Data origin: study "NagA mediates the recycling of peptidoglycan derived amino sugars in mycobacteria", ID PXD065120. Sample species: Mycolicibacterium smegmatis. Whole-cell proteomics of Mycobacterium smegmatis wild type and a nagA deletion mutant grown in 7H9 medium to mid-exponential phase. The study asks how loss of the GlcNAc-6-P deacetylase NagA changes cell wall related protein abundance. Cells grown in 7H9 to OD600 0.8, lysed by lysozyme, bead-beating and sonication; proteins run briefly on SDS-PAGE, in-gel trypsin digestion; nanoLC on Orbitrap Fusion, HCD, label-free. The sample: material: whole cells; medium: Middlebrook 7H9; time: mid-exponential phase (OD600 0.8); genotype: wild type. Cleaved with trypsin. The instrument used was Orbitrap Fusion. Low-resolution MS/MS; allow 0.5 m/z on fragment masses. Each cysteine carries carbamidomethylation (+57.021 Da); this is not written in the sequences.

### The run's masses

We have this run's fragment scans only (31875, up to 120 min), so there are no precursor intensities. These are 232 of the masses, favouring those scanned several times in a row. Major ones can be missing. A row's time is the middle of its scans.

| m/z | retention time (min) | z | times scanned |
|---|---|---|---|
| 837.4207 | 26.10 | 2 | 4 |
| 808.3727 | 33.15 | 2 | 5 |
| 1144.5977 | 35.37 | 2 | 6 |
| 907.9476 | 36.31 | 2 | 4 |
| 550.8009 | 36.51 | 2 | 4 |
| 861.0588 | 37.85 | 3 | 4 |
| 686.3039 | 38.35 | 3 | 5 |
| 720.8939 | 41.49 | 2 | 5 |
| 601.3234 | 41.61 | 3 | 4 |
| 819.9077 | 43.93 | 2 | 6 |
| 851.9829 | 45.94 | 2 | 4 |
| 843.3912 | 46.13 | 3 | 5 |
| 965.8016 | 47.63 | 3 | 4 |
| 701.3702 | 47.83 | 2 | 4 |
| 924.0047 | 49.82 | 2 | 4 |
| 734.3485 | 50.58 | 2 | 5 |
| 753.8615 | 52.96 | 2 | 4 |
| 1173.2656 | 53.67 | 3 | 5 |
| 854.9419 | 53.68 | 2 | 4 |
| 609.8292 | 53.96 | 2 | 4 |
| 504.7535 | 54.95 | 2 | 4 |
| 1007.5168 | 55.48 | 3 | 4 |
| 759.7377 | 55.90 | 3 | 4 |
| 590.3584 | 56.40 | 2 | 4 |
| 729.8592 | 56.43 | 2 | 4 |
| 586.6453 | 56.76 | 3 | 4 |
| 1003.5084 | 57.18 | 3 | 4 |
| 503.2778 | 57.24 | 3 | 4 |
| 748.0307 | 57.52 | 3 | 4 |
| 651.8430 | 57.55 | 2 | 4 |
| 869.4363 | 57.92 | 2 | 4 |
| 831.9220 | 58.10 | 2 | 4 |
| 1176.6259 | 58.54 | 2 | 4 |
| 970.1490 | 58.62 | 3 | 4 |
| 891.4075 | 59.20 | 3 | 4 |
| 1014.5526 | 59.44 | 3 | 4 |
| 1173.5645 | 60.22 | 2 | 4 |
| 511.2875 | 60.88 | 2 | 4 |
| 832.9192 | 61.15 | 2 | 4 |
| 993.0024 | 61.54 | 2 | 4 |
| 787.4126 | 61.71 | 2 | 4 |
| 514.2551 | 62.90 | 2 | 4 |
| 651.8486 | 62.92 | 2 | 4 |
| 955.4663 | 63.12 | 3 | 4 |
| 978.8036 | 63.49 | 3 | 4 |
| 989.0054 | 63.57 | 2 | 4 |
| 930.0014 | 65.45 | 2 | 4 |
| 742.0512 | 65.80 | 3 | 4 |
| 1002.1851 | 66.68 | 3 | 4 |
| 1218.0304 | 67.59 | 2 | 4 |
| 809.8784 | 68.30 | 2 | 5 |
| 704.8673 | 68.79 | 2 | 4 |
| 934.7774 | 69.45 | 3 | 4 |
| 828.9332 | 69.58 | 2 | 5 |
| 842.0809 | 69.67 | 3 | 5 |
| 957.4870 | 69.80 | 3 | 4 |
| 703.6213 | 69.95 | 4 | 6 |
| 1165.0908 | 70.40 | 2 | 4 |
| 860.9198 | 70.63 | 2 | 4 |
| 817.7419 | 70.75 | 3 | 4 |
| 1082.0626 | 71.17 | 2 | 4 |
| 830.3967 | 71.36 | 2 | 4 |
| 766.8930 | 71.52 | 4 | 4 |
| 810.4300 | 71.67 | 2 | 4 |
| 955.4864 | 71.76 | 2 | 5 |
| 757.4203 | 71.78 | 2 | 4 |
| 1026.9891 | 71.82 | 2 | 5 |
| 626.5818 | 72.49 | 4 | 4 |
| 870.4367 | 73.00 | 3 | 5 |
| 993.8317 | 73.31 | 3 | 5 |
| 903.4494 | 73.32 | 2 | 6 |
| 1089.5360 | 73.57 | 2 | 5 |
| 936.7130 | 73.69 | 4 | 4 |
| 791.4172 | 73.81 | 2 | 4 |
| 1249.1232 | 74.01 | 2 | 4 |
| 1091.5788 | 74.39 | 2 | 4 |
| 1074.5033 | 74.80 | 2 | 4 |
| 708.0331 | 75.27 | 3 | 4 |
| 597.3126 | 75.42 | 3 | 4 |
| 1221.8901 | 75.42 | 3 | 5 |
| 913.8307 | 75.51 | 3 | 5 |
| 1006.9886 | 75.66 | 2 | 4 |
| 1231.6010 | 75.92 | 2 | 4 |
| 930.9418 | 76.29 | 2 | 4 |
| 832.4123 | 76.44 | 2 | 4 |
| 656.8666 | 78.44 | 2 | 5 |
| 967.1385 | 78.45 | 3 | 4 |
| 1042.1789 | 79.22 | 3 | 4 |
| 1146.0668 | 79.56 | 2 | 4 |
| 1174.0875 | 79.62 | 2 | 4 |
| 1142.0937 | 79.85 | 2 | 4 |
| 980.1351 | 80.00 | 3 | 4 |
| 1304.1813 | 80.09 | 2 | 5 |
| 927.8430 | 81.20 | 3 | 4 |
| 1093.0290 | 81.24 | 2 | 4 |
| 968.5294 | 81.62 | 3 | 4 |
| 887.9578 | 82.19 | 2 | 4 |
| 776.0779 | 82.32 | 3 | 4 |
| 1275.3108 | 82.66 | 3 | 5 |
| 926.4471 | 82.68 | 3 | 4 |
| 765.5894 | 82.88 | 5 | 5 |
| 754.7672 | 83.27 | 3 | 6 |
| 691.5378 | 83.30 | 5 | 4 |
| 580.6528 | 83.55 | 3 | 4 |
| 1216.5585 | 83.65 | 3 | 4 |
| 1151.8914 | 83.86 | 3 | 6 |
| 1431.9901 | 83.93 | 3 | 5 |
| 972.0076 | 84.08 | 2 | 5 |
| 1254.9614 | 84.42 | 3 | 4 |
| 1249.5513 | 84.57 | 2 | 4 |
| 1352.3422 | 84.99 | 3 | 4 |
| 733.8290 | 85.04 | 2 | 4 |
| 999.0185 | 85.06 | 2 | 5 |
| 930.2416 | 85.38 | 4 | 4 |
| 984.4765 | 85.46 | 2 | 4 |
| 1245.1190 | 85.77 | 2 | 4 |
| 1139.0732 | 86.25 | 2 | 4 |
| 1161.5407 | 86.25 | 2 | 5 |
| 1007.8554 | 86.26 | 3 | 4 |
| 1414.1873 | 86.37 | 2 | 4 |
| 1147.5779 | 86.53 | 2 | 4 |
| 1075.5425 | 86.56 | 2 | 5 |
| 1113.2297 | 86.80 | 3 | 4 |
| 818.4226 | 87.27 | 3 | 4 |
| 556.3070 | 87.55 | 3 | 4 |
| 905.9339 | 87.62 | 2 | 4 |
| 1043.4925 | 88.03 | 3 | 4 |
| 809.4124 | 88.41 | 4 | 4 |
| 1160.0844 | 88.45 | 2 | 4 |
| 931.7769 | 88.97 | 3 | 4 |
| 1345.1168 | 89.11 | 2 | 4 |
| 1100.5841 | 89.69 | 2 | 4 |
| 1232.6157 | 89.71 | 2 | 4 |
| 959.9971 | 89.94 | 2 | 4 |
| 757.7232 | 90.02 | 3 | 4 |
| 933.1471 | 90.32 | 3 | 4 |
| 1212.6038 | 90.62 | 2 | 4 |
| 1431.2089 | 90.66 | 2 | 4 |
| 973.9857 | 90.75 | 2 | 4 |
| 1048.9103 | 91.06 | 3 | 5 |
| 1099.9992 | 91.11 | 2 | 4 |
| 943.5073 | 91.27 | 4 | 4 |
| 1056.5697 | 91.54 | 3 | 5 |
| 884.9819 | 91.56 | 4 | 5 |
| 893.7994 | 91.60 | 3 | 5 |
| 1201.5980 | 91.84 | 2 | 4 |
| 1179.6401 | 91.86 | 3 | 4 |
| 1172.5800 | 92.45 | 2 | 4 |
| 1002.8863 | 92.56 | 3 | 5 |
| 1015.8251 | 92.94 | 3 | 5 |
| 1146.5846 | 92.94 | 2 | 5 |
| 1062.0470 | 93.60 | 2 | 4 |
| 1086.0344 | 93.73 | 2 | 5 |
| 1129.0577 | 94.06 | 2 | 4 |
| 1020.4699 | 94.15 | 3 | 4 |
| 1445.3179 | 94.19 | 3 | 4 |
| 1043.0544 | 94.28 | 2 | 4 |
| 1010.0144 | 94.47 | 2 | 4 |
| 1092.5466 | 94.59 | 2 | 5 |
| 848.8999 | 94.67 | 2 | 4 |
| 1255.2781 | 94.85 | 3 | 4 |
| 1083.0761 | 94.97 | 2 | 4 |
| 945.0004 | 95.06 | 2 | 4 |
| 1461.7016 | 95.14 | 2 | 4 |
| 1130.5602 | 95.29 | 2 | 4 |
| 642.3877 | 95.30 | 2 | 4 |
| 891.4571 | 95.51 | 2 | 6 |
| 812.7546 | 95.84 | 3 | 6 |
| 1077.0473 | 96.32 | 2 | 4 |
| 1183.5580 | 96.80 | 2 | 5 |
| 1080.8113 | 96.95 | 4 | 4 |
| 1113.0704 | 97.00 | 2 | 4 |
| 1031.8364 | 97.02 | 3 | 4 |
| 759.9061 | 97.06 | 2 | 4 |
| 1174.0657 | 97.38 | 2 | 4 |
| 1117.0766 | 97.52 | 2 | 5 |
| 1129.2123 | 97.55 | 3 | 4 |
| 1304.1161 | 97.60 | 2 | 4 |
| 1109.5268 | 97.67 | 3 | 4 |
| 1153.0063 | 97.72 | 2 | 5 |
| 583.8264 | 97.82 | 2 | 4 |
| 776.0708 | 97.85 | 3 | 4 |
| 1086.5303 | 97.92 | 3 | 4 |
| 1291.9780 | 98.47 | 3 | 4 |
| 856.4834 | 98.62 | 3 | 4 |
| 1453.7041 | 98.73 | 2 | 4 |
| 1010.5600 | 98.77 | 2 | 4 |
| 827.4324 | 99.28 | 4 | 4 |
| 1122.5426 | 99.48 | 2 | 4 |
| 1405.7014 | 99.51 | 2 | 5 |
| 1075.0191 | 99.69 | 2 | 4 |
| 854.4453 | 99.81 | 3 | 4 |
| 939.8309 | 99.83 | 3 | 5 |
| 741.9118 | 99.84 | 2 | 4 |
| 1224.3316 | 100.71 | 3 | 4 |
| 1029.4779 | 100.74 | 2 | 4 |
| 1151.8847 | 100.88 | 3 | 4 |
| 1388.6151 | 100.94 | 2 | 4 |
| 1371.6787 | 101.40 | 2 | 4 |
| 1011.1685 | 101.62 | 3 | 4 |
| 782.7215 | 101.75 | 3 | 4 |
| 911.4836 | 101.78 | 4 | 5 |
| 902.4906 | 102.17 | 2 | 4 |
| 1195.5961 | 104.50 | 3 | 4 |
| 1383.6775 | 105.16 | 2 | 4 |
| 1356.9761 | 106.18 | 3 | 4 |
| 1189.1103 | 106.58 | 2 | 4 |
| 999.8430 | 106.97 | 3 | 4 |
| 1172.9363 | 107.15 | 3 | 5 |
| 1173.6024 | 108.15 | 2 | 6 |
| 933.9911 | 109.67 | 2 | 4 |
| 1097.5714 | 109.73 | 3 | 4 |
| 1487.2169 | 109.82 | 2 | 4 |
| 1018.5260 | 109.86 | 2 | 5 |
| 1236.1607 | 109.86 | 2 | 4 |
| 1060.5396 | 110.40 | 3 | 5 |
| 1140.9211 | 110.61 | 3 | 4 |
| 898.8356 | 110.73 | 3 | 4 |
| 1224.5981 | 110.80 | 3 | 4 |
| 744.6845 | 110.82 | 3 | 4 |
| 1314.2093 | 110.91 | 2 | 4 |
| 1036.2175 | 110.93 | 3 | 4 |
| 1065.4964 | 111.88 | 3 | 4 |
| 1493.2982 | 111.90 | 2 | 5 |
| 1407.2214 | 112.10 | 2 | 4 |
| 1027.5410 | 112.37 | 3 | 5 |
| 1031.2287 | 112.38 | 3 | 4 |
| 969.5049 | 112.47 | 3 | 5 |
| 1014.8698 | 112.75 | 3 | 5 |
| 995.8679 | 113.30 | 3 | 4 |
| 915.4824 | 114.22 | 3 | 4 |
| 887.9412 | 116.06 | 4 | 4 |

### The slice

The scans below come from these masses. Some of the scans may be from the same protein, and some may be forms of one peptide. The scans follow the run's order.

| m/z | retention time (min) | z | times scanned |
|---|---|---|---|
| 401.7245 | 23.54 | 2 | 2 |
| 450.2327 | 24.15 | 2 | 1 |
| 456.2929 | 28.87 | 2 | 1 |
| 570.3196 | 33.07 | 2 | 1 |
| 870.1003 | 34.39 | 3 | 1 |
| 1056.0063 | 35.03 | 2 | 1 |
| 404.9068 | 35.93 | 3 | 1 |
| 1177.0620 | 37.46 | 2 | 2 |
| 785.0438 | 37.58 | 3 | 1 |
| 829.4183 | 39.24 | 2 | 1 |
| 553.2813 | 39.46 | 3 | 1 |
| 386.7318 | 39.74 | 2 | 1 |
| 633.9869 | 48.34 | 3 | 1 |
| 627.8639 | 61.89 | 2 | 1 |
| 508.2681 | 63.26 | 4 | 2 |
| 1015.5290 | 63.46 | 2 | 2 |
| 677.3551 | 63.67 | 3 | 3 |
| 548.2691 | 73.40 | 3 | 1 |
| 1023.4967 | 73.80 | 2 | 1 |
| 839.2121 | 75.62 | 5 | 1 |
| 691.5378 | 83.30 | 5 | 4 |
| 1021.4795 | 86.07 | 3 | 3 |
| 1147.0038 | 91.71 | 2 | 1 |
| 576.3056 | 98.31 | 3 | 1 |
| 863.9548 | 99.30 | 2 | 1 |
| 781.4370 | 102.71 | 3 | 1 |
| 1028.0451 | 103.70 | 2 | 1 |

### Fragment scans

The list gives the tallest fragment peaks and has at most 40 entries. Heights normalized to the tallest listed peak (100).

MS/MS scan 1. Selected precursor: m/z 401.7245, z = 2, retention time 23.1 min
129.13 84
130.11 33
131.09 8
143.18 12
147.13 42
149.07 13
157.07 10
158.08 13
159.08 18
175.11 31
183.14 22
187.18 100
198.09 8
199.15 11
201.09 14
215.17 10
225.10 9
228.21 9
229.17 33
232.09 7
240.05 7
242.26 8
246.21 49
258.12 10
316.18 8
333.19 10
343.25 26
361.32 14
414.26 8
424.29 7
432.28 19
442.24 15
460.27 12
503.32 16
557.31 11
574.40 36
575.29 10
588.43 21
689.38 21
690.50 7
Peak annotations: 175.11 (y1+) | 246.21 (y2+) | 333.19 (y3+) | 432.28 (y4+) | 503.32 (y5+) | 574.40 (y6+) | 689.38 (y7+) | 229.17 (b2+) | 557.31 (b6+) | 157.07 (y1-H2O+) | 158.08 (y1-NH3+) | 228.21 (y2-H2O+) | 316.18 (y3-NH3+) | 414.26 (y4-H2O+) | 201.09 (a2+) | 343.25 (a4+) | 575.29 (y6+ isotope) | 690.50 (y7+ isotope)
Suggested sequence: LDAAVSAR (confident, 99%)
Source protein: Orotidine 5'-phosphate decarboxylase (pyrF, O08323)

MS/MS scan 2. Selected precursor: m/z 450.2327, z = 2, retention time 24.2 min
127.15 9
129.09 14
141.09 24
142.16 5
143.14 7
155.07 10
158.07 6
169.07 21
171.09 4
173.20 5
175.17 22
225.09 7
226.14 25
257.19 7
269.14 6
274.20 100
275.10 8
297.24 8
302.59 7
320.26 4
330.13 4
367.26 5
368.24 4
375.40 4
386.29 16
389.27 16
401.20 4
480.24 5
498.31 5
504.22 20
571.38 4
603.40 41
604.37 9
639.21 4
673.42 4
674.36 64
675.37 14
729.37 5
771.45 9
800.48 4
Peak annotations: 175.17 (y1+) | 274.20 (y2+) | 389.27 (y3+) | 504.22 (y4+) | 603.40 (y5+) | 674.36 (y6+) | 771.45 (y7+) | 386.29 (y7++) | 129.09 (b2+) | 226.14 (b3+) | 297.24 (b4+) | 158.07 (y1-NH3+) | 257.19 (y2-NH3+) | 604.37 (y5+ isotope) | 675.37 (y6+ isotope)
Suggested sequence: AGPAVDDVR (confident, 99%)
Source protein: Orotidine 5'-phosphate decarboxylase (pyrF, O08323)

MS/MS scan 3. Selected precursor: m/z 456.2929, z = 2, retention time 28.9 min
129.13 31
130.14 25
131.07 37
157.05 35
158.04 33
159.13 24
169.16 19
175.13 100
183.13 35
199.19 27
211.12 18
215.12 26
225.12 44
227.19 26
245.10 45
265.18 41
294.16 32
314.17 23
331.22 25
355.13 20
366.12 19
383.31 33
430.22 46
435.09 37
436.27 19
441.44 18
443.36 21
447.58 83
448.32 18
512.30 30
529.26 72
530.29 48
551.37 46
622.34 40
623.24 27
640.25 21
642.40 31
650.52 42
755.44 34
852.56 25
Peak annotations: 175.13 (y1+) | 529.26 (y5+) | 265.18 (y5++) | 642.40 (y6+) | 755.44 (y7+) | 383.31 (b3+) | 551.37 (b5+) | 650.52 (b6+) | 157.05 (y1-H2O+) | 512.30 (y5-NH3+) | 366.12 (b3-NH3+) | 129.13 (a1+) | 447.58 (precursor-H2O++)
Suggested sequence: RLLPAVSR (confident, 99%)
Source protein: Orotidine 5'-phosphate decarboxylase (pyrF, O08323)

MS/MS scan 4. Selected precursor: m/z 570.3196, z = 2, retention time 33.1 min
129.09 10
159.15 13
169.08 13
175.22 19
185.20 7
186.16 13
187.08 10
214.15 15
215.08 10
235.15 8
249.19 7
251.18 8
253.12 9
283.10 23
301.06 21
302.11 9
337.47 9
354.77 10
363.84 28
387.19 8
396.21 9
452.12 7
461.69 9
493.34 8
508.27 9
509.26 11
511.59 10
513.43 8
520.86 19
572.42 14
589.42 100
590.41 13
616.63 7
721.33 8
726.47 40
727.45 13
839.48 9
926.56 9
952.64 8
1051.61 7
Peak annotations: 175.22 (y1+) | 589.42 (y5+) | 726.47 (y6+) | 363.84 (y6++) | 839.48 (y7+) | 926.56 (y8+) | 520.86 (y9++) | 214.15 (b2+) | 301.06 (b3+) | 572.42 (y5-NH3+) | 283.10 (b3-H2O+) | 396.21 (b4-H2O+) | 186.16 (a2+) | 590.41 (y5+ isotope) | 727.45 (y6+ isotope)
Suggested sequence: VNSIHPGFIR (confident, 99%)
Source protein: 3-alpha-(Or 20-beta)-hydroxysteroid dehydrogenase (MSMEG_3515, A0QY31)

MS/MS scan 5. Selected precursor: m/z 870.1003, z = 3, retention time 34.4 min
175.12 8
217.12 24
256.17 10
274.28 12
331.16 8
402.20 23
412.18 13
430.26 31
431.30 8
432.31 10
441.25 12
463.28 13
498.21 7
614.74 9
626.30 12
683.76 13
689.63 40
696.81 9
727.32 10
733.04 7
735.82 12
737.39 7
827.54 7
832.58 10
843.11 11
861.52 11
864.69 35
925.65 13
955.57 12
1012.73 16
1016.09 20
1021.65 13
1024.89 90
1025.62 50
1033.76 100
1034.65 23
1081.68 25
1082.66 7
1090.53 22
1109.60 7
Peak annotations: 175.12 (y1+) | 274.28 (y2+) | 735.82 (y12++) | 1033.76 (y18++) | 689.63 (y18+++) | 331.16 (b4+) | 1021.65 (b11-H2O+) | 402.20 (a5+) | 256.17 (b3-H2O+ or y2-H2O+) | 430.26 (y3+ or b5+)
Suggested sequence: GSEGVIPAAEQVPGERYEHGDRVR (probable, 90%)
Source protein: Transcription termination/antitermination protein NusA (nusA, I7G703)

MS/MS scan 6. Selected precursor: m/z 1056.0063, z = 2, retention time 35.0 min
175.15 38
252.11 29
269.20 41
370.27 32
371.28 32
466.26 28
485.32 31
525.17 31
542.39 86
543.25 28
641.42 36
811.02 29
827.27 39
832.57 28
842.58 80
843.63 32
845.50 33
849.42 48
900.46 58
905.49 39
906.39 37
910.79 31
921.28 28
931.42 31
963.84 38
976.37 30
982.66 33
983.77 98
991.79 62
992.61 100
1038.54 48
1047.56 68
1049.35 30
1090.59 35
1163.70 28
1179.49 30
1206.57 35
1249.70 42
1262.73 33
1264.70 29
Peak annotations: 371.28 (y3+) | 485.32 (y4+) | 542.39 (y5+) | 641.42 (y6+) | 1249.70 (y11+) | 845.50 (b9-NH3+) | 543.25 (y5+ isotope)
Suggested sequence: GAPGNTINHATSYWVGNHSK (probable, 90%)
Source protein: Coenzyme A transferase, subunit B (MSMEG_6003, A0R4Z1)

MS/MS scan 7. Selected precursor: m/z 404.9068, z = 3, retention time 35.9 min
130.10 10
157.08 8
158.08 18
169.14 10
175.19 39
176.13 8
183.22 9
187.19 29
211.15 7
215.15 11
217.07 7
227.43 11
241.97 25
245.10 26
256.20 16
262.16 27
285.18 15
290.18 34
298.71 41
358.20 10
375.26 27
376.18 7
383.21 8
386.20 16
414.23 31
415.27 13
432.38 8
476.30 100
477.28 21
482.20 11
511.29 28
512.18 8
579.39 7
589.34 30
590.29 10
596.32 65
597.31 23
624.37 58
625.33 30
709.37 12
Peak annotations: 175.19 (y1+) | 262.16 (y2+) | 375.26 (y3+) | 476.30 (y4+) | 589.34 (y5+) | 285.18 (b3+) | 414.23 (b4+) | 511.29 (b5+) | 256.20 (b5++) | 624.37 (b6+) | 157.08 (y1-H2O+) | 158.08 (y1-NH3+) | 245.10 (y2-NH3+) | 358.20 (y3-NH3+) | 386.20 (a4+ or y10+++) | 376.18 (y3+ isotope) | 477.28 (y4+ isotope) | 512.18 (b5+ isotope) | 590.29 (y5+ isotope) | 625.33 (b6+ isotope)
Suggested sequence: GAREPLITLSR (confident, 99%)
Source protein: Transcription termination/antitermination protein NusA (nusA, I7G703)

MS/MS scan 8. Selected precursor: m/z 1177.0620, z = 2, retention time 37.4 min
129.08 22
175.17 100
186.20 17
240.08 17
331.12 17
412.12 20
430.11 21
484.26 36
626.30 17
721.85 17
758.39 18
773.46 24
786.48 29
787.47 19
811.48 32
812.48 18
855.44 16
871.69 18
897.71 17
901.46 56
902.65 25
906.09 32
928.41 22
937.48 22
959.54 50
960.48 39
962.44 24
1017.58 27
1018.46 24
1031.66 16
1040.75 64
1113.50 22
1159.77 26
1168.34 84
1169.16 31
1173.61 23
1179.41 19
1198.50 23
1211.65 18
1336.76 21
Against scan 5, the neutral mass is about 255.17 Da lighter. Shared peaks include scan 5's b4+ and y1+. Moved by the same mass, divided by the ion's charge: that scan's y18++ to 906.09 (y16++ here).
Peak annotations: 175.17 (y1+) | 484.26 (y4+) | 721.85 (y12++) | 786.48 (y13++) | 906.09 (y16++) | 962.44 (y17++) | 1040.75 (y19++) | 331.12 (b4+) | 430.11 (b5+) | 758.39 (y6-H2O+) | 1198.50 (y10-NH3+) | 1031.66 (y19-H2O++) | 412.12 (b5-H2O+) | 1168.34 (precursor-H2O++)
Suggested sequence: GSEGVIPAAEQVPGERYEHGDR (probable, 90%)
Source protein: Transcription termination/antitermination protein NusA (nusA, I7G703)

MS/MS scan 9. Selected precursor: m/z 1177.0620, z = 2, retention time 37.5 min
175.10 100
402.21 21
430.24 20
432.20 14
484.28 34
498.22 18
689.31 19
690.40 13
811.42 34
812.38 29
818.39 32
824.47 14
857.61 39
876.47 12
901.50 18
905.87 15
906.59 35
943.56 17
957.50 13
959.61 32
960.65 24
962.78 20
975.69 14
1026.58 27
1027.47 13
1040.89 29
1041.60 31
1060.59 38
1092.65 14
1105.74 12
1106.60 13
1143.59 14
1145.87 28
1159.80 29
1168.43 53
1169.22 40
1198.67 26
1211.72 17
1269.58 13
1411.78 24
Same precursor as scan 8 and at about the same time. Recurring here: scan 8's b5+, y1+, y4+, y16++, y17++ and y19++.
Peak annotations: 175.10 (y1+) | 484.28 (y4+) | 857.61 (y15++) | 905.87 (y16++) | 962.78 (y17++) | 1040.89 (y19++) | 430.24 (b5+) | 1198.67 (y10-NH3+) | 402.21 (a5+) | 1168.43 (precursor-H2O++)
Suggested sequence: GSEGVIPAAEQVPGERYEHGDR (probable, 90%)
Source protein: Transcription termination/antitermination protein NusA (nusA, I7G703)

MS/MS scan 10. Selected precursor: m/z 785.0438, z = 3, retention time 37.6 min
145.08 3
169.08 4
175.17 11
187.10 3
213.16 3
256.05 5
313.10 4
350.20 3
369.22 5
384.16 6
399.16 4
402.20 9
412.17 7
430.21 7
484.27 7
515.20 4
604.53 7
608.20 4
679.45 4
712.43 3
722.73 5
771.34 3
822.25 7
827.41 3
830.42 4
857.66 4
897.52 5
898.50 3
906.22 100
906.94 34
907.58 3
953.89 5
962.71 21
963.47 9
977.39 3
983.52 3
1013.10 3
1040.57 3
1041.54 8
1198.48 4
Same neutral mass as scan 8, at another charge and at about the same time. Shared peaks include that scan's b5+, y1+, y4+, y16++, y17++ and y19++.
Peak annotations: 175.17 (y1+) | 484.27 (y4+) | 822.25 (y14++) | 857.66 (y15++) | 906.22 (y16++) | 962.71 (y17++) | 1040.57 (y19++) | 145.08 (b2+) | 430.21 (b5+) | 1198.48 (y10-NH3+) | 256.05 (b3-H2O+) | 313.10 (b4-H2O+) | 412.17 (b5-H2O+) | 402.20 (a5+)
Suggested sequence: GSEGVIPAAEQVPGERYEHGDR (probable, 90%)
Source protein: Transcription termination/antitermination protein NusA (nusA, I7G703)

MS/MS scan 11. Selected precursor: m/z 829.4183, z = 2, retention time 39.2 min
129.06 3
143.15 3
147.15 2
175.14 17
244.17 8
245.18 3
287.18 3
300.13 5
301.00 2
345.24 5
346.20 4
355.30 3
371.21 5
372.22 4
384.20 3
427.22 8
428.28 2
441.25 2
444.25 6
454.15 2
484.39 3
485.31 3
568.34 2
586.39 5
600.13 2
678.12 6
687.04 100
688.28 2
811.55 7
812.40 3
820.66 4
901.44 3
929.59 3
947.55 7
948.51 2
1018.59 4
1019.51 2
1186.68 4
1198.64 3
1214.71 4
Peak annotations: 175.14 (y1+) | 444.25 (y4+) | 947.55 (y9+) | 1018.59 (y10+) | 687.04 (y13++) | 484.39 (b5+) | 1214.71 (b12+) | 427.22 (y4-NH3+) | 929.59 (y9-H2O+) | 143.15 (a2+) | 355.30 (a4+) | 1186.68 (a12+) | 820.66 (precursor-H2O++) | 428.28 (y4-NH3+ isotope) | 948.51 (y9+ isotope) | 1019.51 (y10+ isotope)
Suggested sequence: GIDPTRAPSYGVPGDR (probable, 90%)
Source protein: Fimbrial assembly protein FimA (MSMEG_1680, A0QT18)

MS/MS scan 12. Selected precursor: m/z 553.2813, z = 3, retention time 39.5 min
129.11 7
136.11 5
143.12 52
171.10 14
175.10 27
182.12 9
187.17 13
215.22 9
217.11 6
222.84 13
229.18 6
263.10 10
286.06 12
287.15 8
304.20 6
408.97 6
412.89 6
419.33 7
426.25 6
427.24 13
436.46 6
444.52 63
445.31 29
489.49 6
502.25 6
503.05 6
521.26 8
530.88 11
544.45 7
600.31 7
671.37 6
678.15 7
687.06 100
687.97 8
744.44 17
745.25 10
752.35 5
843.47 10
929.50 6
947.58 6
Same neutral mass as scan 11, at another charge and at about the same time. Recurring here: scan 11's y1+, y9+ and y13++.
Peak annotations: 175.10 (y1+) | 222.84 (y4++) | 600.31 (y6+) | 947.58 (y9+) | 687.06 (y13++) | 744.44 (y14++) | 171.10 (b2+) | 286.06 (b3+) | 427.24 (y4-NH3+) | 929.50 (y9-H2O+) | 143.12 (a2+) | 136.11 (imm Y)
Suggested sequence: GIDPTRAPSYGVPGDR (probable, 90%)
Source protein: Fimbrial assembly protein FimA (MSMEG_1680, A0QT18)

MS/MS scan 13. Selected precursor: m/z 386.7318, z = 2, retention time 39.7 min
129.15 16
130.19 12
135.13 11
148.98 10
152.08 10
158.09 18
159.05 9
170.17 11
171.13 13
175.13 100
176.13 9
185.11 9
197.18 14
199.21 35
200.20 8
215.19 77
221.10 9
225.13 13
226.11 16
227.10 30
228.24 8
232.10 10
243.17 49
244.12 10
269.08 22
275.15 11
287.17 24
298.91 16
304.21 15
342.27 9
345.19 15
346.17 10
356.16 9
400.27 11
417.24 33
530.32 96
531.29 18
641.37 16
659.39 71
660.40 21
Peak annotations: 275.15 (y2+) | 417.24 (y4+) | 530.32 (y5+) | 659.39 (y6+) | 243.17 (b2+) | 356.16 (b3+) | 129.15 (y1-H2O+) | 400.27 (y4-NH3+) | 641.37 (y6-H2O+) | 225.13 (b2-H2O+) | 215.19 (a2+) | 531.29 (y5+ isotope) | 660.40 (y6+ isotope)
Suggested sequence: IELAAKQ (confident, 99%)
Source protein: Transcriptional regulator, AraC family (MSMEI_1993, I7G734)

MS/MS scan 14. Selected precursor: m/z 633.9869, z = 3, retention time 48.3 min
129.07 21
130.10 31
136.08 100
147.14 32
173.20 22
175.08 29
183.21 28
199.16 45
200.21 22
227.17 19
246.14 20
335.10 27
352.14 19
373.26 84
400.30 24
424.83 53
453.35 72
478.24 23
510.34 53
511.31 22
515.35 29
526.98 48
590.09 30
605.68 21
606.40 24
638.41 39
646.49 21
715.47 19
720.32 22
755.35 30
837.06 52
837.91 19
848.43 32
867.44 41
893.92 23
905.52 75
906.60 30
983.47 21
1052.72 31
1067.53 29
Peak annotations: 175.08 (y1+) | 373.26 (y3+) | 510.34 (y4+) | 638.41 (y5+) | 905.52 (y8+) | 453.35 (y8++) | 1052.72 (y9+) | 605.68 (y11++) | 335.10 (b3+) | 424.83 (b8++) | 755.35 (b14-H2O++) | 526.98 (y9++ or b10++) | 848.43 (y7+ or b8+) | 136.08 (imm Y) | 511.31 (y4+ isotope) | 906.60 (y8+ isotope)
Suggested sequence: YGNQNLSAFGPLQHPTR (confident, 99%)
Source protein: Coenzyme A transferase, subunit B (MSMEG_6003, A0R4Z1)

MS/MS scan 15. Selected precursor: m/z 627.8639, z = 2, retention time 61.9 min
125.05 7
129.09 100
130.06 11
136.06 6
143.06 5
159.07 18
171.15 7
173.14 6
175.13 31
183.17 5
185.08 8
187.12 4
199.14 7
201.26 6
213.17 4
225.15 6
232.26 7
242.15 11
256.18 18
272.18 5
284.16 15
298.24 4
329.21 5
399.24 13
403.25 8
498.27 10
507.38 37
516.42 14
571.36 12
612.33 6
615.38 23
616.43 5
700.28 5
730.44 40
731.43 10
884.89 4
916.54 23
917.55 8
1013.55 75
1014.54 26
Peak annotations: 175.13 (y1+) | 403.25 (y3+) | 516.42 (y4+) | 615.38 (y5+) | 730.44 (y6+) | 916.54 (y7+) | 1013.55 (y8+) | 571.36 (y9++) | 242.15 (b2+) | 225.15 (b2-NH3+) | 612.33 (a5+) | 498.27 (y4-H2O+ or y8-H2O++) | 507.38 (y8++ or b4-H2O+) | 159.07 (imm W) | 616.43 (y5+ isotope) | 731.43 (y6+ isotope) | 917.55 (y7+ isotope) | 1014.54 (y8+ isotope)
Suggested sequence: LKPWDVIVER (confident, 99%)
Source protein: Cobalamin biosynthesis protein cobIJ (MSMEG_3873, A0QZ26)

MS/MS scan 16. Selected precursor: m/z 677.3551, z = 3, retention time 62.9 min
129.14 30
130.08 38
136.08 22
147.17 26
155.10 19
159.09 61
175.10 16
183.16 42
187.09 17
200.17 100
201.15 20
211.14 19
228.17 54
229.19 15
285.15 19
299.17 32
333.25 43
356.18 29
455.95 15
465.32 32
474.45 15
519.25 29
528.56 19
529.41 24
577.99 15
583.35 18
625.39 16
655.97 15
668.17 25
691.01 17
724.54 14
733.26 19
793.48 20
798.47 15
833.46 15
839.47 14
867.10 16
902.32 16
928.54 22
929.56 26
Peak annotations: 147.17 (y1+) | 333.25 (y2+) | 519.25 (y3+) | 668.17 (y11++) | 724.54 (y12++) | 902.32 (y15++) | 228.17 (b2+) | 299.17 (b3+) | 583.35 (b5+) | 474.45 (b9++) | 129.14 (y1-H2O+) | 130.08 (y1-NH3+) | 211.14 (b2-NH3+) | 465.32 (b9-H2O++) | 691.01 (b13-H2O++) | 200.17 (a2+) | 159.09 (imm W)
Suggested sequence: NLAFHLGGHVNHTIWWK (likely, 80%); or NLAFHLGGHINHSIWWK (unlikely, 15%)
Different peptides fit this precursor.
Source protein: Superoxide dismutase (MSMEG_6636, A0R6Q7), if the peptide is right

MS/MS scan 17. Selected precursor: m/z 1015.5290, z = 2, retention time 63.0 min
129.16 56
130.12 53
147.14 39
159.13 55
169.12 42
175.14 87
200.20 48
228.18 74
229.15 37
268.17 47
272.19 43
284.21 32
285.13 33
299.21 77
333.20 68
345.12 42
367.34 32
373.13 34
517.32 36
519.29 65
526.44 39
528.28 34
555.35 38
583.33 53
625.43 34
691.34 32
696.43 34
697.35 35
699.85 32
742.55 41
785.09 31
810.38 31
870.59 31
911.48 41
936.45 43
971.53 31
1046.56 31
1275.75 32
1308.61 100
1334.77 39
Peak annotations: 147.14 (y1+) | 333.20 (y2+) | 519.29 (y3+) | 870.59 (y6+) | 1334.77 (y11+) | 228.18 (b2+) | 299.21 (b3+) | 583.33 (b5+) | 696.43 (b6+) | 810.38 (b8+) | 1046.56 (b10+) | 699.85 (b13++) | 129.16 (y1-H2O+) | 200.20 (a2+) | 555.35 (a5+) | 159.13 (imm W)
Suggested sequence: NLAFHLGGHVNHTIWWK (confident, 98%)
Source protein: Superoxide dismutase (MSMEG_6636, A0R6Q7)

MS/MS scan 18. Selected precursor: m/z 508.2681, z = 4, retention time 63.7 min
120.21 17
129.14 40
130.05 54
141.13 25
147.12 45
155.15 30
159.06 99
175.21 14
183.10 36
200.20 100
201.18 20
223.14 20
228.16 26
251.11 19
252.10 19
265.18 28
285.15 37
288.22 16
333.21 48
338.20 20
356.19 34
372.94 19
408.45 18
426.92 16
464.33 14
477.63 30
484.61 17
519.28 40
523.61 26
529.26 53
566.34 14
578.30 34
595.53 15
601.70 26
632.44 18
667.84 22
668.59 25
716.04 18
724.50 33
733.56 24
Same neutral mass as scan 17, at another charge. Shared peaks include that scan's b2+, y1+, y2+ and y3+.
Peak annotations: 147.12 (y1+) | 333.21 (y2+) | 519.28 (y3+) | 632.44 (y4+) | 733.56 (y5+) | 667.84 (y11++) | 724.50 (y12++) | 529.26 (y13+++) | 578.30 (y14+++) | 228.16 (b2+) | 129.14 (y1-H2O+) | 200.20 (a2+) | 120.21 (imm F) | 159.06 (imm W)
Suggested sequence: NLAFHLGGHVNHTIWWK (probable, 90%); or NLAFHLGGHINHSIWWK (unlikely, 5%)
Different peptides fit this precursor.
Source protein: Superoxide dismutase (MSMEG_6636, A0R6Q7)

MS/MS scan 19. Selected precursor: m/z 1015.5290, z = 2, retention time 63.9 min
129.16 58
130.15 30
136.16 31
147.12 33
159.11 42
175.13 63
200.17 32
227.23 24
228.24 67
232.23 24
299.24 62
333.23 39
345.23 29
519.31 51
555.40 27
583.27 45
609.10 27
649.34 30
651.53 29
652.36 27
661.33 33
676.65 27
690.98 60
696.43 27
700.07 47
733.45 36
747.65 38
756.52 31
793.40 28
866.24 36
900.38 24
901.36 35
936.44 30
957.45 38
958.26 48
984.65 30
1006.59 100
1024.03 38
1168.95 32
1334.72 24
Same precursor as scan 17. Shared peaks include scan 17's b3+, b5+, b6+, b13++, y1+, y2+, y3+ and y11+.
Peak annotations: 147.12 (y1+) | 333.23 (y2+) | 519.31 (y3+) | 733.45 (y5+) | 984.65 (y7+) | 1334.72 (y11+) | 228.24 (b2+) | 299.24 (b3+) | 583.27 (b5+) | 696.43 (b6+) | 649.34 (b12++) | 700.07 (b13++) | 756.52 (b14++) | 129.16 (y1-H2O+) | 793.40 (b8-NH3+) | 200.17 (a2+) | 555.40 (a5+) | 1006.59 (precursor-H2O++) | 159.11 (imm W)
Suggested sequence: NLAFHLGGHVNHTIWWK (confident, 99%)
Source protein: Superoxide dismutase (MSMEG_6636, A0R6Q7)

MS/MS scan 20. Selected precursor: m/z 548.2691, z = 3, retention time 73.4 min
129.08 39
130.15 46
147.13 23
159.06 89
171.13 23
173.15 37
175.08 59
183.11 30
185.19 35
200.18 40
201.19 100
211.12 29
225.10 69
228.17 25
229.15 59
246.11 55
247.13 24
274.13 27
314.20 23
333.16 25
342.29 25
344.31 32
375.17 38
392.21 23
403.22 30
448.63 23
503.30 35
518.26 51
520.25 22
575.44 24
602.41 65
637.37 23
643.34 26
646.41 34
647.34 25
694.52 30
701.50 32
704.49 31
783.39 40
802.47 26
Peak annotations: 147.13 (y1+) | 333.16 (y3+) | 575.44 (y5+) | 646.41 (y6+) | 783.39 (y7+) | 392.21 (y7++) | 448.63 (y8++) | 520.25 (y10++) | 246.11 (b2+) | 129.08 (y1-H2O+) | 228.17 (b2-H2O+) | 342.29 (b3-NH3+)
Suggested sequence: MNIDMAALHAIEADK (confident, 99%)
Source protein: Transcription termination/antitermination protein NusA (nusA, I7G703)

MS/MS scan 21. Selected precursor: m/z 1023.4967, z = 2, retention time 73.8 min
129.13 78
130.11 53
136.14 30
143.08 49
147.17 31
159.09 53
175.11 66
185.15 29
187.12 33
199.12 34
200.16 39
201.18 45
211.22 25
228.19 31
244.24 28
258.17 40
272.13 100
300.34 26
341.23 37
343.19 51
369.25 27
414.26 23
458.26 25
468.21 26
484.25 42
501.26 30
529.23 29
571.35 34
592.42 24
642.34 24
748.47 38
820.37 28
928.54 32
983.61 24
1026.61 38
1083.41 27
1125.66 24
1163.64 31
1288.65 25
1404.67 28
Peak annotations: 147.17 (y1+) | 592.42 (y5+) | 748.47 (y6+) | 1026.61 (y8+) | 1125.66 (y9+) | 1288.65 (y10+) | 143.08 (b2+) | 272.13 (b3+) | 343.19 (b4+) | 529.23 (b5+) | 642.34 (b6+) | 129.13 (y1-H2O+) | 200.16 (y2-H2O+) | 201.18 (y2-NH3+) | 244.24 (a3+) | 501.26 (a5+) | 136.14 (imm Y) | 159.09 (imm W)
Suggested sequence: AAEAWIDYVYDRPNYAK with an M+1 precursor (probable, 90%)
Source protein: ABC transporter solute-binding protein (MSMEI_3196, I7GAV7)

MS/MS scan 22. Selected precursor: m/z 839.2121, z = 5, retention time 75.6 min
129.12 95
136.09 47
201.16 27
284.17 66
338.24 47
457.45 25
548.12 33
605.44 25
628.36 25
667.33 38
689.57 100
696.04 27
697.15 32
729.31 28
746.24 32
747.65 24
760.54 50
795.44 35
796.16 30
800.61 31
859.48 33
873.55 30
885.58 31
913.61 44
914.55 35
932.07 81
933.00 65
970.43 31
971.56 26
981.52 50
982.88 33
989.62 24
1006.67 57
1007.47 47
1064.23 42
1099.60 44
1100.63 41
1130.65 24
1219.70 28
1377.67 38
Peak annotations: 795.44 (y14++) | 1006.67 (y18++) | 747.65 (y20+++) | 859.48 (y23+++) | 605.44 (b6+) | 129.12 (y1-H2O+)
Suggested sequence: AVSLHPGIEADQVADNTSFEVHGLDTAETTRLPSEDELK (possible, 60%)
Source protein: Coenzyme A transferase, subunit B (MSMEG_6003, A0R4Z1), if the peptide is right

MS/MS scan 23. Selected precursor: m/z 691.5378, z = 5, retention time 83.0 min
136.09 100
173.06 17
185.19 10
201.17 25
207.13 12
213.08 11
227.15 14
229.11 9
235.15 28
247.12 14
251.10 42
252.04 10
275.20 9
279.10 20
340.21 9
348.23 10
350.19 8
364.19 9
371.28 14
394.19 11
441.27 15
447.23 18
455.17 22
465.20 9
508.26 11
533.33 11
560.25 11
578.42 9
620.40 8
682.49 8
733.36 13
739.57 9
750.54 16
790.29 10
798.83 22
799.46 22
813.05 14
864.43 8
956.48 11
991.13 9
Peak annotations: 371.28 (y3+) | 508.26 (y4+) | 750.54 (y6+) | 864.43 (y7+) | 991.13 (y18++) | 201.17 (b2+) | 364.19 (b3+) | 465.20 (b4+) | 578.42 (b5+) | 733.36 (y6-NH3+) | 447.23 (b4-H2O+) | 560.25 (b5-H2O+) | 173.06 (a2+) | 136.09 (imm Y)
Suggested sequence: AEYTLPELDYDYAALEPHISGQINEIHHSK (probable, 90%)
Source protein: Superoxide dismutase (MSMEG_6636, A0R6Q7)

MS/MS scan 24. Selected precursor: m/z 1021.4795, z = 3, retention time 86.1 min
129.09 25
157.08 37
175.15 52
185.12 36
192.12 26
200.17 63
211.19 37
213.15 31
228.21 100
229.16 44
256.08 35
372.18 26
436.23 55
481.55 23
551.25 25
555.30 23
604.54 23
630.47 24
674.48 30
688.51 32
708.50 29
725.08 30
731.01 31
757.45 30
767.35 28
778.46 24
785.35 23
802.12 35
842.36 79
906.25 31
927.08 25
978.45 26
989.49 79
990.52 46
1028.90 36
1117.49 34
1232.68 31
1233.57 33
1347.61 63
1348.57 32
Peak annotations: 175.15 (y1+) | 436.23 (y3+) | 551.25 (y4+) | 785.35 (y6+) | 842.36 (y7+) | 989.49 (y8+) | 1117.49 (y9+) | 1232.68 (y10+) | 1347.61 (y11+) | 674.48 (y11++) | 228.21 (b2+) | 778.46 (b8+) | 731.01 (b15++) | 157.08 (y1-H2O+) | 767.35 (y6-H2O+) | 757.45 (b16-H2O++) | 200.17 (a2+) | 802.12 (b17++ or y14++) | 990.52 (y8+ isotope) | 1348.57 (y11+ isotope)
Suggested sequence: NLSPHGGDKPTGDLAAAIDDQFGSFDNFR (confident, 99%)
Source protein: Superoxide dismutase (MSMEG_6636, A0R6Q7)

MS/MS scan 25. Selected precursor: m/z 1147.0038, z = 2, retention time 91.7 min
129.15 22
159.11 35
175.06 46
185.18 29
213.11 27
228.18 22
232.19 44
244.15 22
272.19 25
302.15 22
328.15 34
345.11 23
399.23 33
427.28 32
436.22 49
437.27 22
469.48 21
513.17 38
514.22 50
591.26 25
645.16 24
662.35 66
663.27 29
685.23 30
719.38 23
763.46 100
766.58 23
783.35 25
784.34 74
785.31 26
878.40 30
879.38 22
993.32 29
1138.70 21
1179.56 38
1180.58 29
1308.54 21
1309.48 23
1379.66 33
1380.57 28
Peak annotations: 175.06 (y1+) | 232.19 (y2+) | 436.22 (y4+) | 662.35 (y6+) | 763.46 (y7+) | 878.40 (y8+) | 993.32 (y9+) | 1179.56 (y10+) | 1308.54 (y11+) | 1379.66 (y12+) | 345.11 (b3+) | 213.11 (b2-NH3+) | 328.15 (b3-NH3+) | 399.23 (b4-NH3+) | 513.17 (b5-H2O+) | 514.22 (b5-NH3+) | 685.23 (b7-NH3+) | 783.35 (b8-H2O+) | 784.34 (b8-NH3+) | 159.11 (imm W) | 663.27 (y6+ isotope) | 785.31 (b8-NH3+ isotope) | 1180.58 (y10+ isotope) | 1380.57 (y12+ isotope)
Suggested sequence: QTDADGNVLAEWDDTPEGFGR (confident, 99%)
Source protein: Transcription termination/antitermination protein NusA (nusA, I7G703)

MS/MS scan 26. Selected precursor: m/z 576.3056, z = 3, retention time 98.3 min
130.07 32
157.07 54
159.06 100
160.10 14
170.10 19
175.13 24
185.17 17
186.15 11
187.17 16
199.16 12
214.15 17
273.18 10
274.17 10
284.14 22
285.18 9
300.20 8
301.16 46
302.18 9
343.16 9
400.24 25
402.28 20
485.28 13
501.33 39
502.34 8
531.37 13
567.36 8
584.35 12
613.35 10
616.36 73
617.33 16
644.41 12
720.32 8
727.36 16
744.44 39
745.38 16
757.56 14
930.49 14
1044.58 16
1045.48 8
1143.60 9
Peak annotations: 175.13 (y1+) | 274.17 (y2+) | 402.28 (y3+) | 501.33 (y4+) | 616.36 (y5+) | 744.44 (y6+) | 930.49 (y7+) | 1044.58 (y8+) | 1143.60 (y9+) | 185.17 (b2+) | 485.28 (b4+) | 584.35 (b5+) | 567.36 (b5-NH3+) | 343.16 (a3+) | 157.07 (a2+ or y1-H2O+) | 727.36 (b12++ or y6-NH3+) | 159.06 (imm W) | 502.34 (y4+ isotope) | 617.33 (y5+ isotope) | 745.38 (y6+ isotope) | 1045.48 (y8+ isotope)
Suggested sequence: AIWNVVNWQDVQVR (confident, 99%)
Source protein: Superoxide dismutase (MSMEG_6636, A0R6Q7)

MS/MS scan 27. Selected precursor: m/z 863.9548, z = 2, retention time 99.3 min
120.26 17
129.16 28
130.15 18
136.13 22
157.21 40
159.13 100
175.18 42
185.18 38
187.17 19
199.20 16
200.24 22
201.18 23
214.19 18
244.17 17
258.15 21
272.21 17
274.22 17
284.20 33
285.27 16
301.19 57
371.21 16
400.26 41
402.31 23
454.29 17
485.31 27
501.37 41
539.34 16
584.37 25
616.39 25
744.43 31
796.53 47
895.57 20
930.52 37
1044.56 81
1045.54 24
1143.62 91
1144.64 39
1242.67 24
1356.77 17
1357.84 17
Same neutral mass as scan 26, at another charge. The peaks in common include scan 26's y2+, y3+, y4+, y5+, y6+, y7+, y8+ and y9+.
Peak annotations: 175.18 (y1+) | 274.22 (y2+) | 402.31 (y3+) | 501.37 (y4+) | 616.39 (y5+) | 744.43 (y6+) | 930.52 (y7+) | 1044.56 (y8+) | 1143.62 (y9+) | 1242.67 (y10+) | 1356.77 (y11+) | 185.18 (b2+) | 371.21 (b3+) | 485.31 (b4+) | 584.37 (b5+) | 157.21 (a2+) | 159.13 (imm W) | 1045.54 (y8+ isotope) | 1144.64 (y9+ isotope) | 1357.84 (y11+ isotope)
Suggested sequence: AIWNVVNWQDVQVR (confident, 99%)
Source protein: Superoxide dismutase (MSMEG_6636, A0R6Q7)

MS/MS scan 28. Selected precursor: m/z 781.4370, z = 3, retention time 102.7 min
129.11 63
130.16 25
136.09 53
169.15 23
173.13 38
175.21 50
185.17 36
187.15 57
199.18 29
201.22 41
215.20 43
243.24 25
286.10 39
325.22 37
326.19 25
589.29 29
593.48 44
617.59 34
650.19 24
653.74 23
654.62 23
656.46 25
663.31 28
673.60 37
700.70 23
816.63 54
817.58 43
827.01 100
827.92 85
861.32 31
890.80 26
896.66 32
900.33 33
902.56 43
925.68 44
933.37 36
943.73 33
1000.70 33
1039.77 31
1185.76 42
Peak annotations: 175.21 (y1+) | 943.73 (y9+) | 1000.70 (y10+) | 650.19 (y13++) | 589.29 (b5+) | 700.70 (b13++) | 896.66 (b8-H2O+) | 663.31 (b12-H2O++ or b12-NH3++)
Suggested sequence: KLFSLEVPEIADGSVEIVAVAR (probable, 90%)
Source protein: Transcription termination/antitermination protein NusA (nusA, I7G703)

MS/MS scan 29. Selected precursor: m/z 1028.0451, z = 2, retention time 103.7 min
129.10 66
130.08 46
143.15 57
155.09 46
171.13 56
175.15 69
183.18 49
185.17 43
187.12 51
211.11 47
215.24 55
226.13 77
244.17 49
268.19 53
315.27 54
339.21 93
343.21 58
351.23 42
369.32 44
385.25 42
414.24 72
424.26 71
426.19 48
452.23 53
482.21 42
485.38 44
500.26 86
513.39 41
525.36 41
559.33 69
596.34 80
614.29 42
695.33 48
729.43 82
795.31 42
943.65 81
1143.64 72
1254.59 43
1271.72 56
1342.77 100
Peak annotations: 175.15 (y1+) | 559.33 (y5+) | 729.43 (y7+) | 943.65 (y9+) | 1143.64 (y11+) | 1271.72 (y12+) | 1342.77 (y13+) | 171.13 (b2+) | 414.24 (b5+) | 513.39 (b6+) | 614.29 (b7+) | 596.34 (b7-H2O+) | 695.33 (b8-H2O+) | 143.15 (a2+)
Suggested sequence: AVAGDVTVAQSIVDAVAQANR (confident, 99%)
Source protein: Orotidine 5'-phosphate decarboxylase (pyrF, O08323)

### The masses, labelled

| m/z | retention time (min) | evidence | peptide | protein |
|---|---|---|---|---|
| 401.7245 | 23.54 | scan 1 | LDAAVSAR | pyrF |
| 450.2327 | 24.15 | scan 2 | AGPAVDDVR | pyrF |
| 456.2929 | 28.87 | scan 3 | RLLPAVSR | pyrF |
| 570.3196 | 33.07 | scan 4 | VNSIHPGFIR | 3-alpha-(Or 20-beta)-hydroxysteroid dehydrogenase (A0QY31) |
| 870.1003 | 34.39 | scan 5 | GSEGVIPAAEQVPGERYEHGDRVR | nusA |
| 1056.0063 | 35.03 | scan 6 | GAPGNTINHATSYWVGNHSK | Coenzyme A transferase, subunit B (A0R4Z1) |
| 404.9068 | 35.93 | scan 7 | GAREPLITLSR | nusA |
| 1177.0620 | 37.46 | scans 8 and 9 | GSEGVIPAAEQVPGERYEHGDR | nusA |
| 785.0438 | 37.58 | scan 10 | GSEGVIPAAEQVPGERYEHGDR | nusA |
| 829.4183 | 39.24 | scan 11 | GIDPTRAPSYGVPGDR | Fimbrial assembly protein FimA (A0QT18) |
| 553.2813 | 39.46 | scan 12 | GIDPTRAPSYGVPGDR | Fimbrial assembly protein FimA (A0QT18) |
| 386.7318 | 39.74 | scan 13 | IELAAKQ | Transcriptional regulator, AraC family (I7G734) |
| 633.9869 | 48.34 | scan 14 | YGNQNLSAFGPLQHPTR | Coenzyme A transferase, subunit B (A0R4Z1) |
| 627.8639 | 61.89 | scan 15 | LKPWDVIVER | Cobalamin biosynthesis protein cobIJ (A0QZ26) |
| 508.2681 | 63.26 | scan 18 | NLAFHLGGHVNHTIWWK | Superoxide dismutase (A0R6Q7) |
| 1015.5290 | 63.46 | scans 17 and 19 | NLAFHLGGHVNHTIWWK | Superoxide dismutase (A0R6Q7) |
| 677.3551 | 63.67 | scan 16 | NLAFHLGGHVNHTIWWK (uncertain) | Superoxide dismutase (A0R6Q7), if the peptide is right |
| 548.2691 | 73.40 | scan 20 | MNIDMAALHAIEADK | nusA |
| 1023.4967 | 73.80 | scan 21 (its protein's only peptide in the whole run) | AAEAWIDYVYDRPNYAK with an M+1 precursor | ABC transporter solute-binding protein (I7GAV7) (rests on one peptide) |
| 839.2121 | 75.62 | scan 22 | AVSLHPGIEADQVADNTSFEVHGLDTAETTRLPSEDELK (uncertain) | Coenzyme A transferase, subunit B (A0R4Z1), if the peptide is right |
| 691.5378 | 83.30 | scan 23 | AEYTLPELDYDYAALEPHISGQINEIHHSK | Superoxide dismutase (A0R6Q7) |
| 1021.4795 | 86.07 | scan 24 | NLSPHGGDKPTGDLAAAIDDQFGSFDNFR | Superoxide dismutase (A0R6Q7) |
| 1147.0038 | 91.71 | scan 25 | QTDADGNVLAEWDDTPEGFGR | nusA |
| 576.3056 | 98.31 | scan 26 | AIWNVVNWQDVQVR | Superoxide dismutase (A0R6Q7) |
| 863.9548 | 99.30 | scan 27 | AIWNVVNWQDVQVR | Superoxide dismutase (A0R6Q7) |
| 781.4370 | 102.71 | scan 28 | KLFSLEVPEIADGSVEIVAVAR | nusA |
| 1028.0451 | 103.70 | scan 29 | AVAGDVTVAQSIVDAVAQANR | pyrF |

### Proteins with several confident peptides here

- Scans 1, 2, 3 and 29: 4 peptides of Orotidine 5'-phosphate decarboxylase (pyrF, O08323). These scans cover residues 8-15, 163-183, 242-249 and 254-262 of its 276 residues.
- Scans 5, 7, 8, 9, 10, 20, 25 and 28: 6 peptides of Transcription termination/antitermination protein NusA (nusA, I7G703). These scans cover residues 1-15, 61-81, 141-164, 173-183 and 191-212 of its 343 residues.
- Scans 6 and 14: 2 peptides of Coenzyme A transferase, subunit B (MSMEG_6003, A0R4Z1). These scans cover residues 100-116 and 123-142 of its 249 residues. Scan 22 may belong here too.
- Scans 17, 18, 19, 23, 24, 26 and 27: 4 peptides of Superoxide dismutase (MSMEG_6636, A0R6Q7). These scans cover residues 2-31, 65-110 and 180-193 of its 206 residues. Scan 16 may belong here too.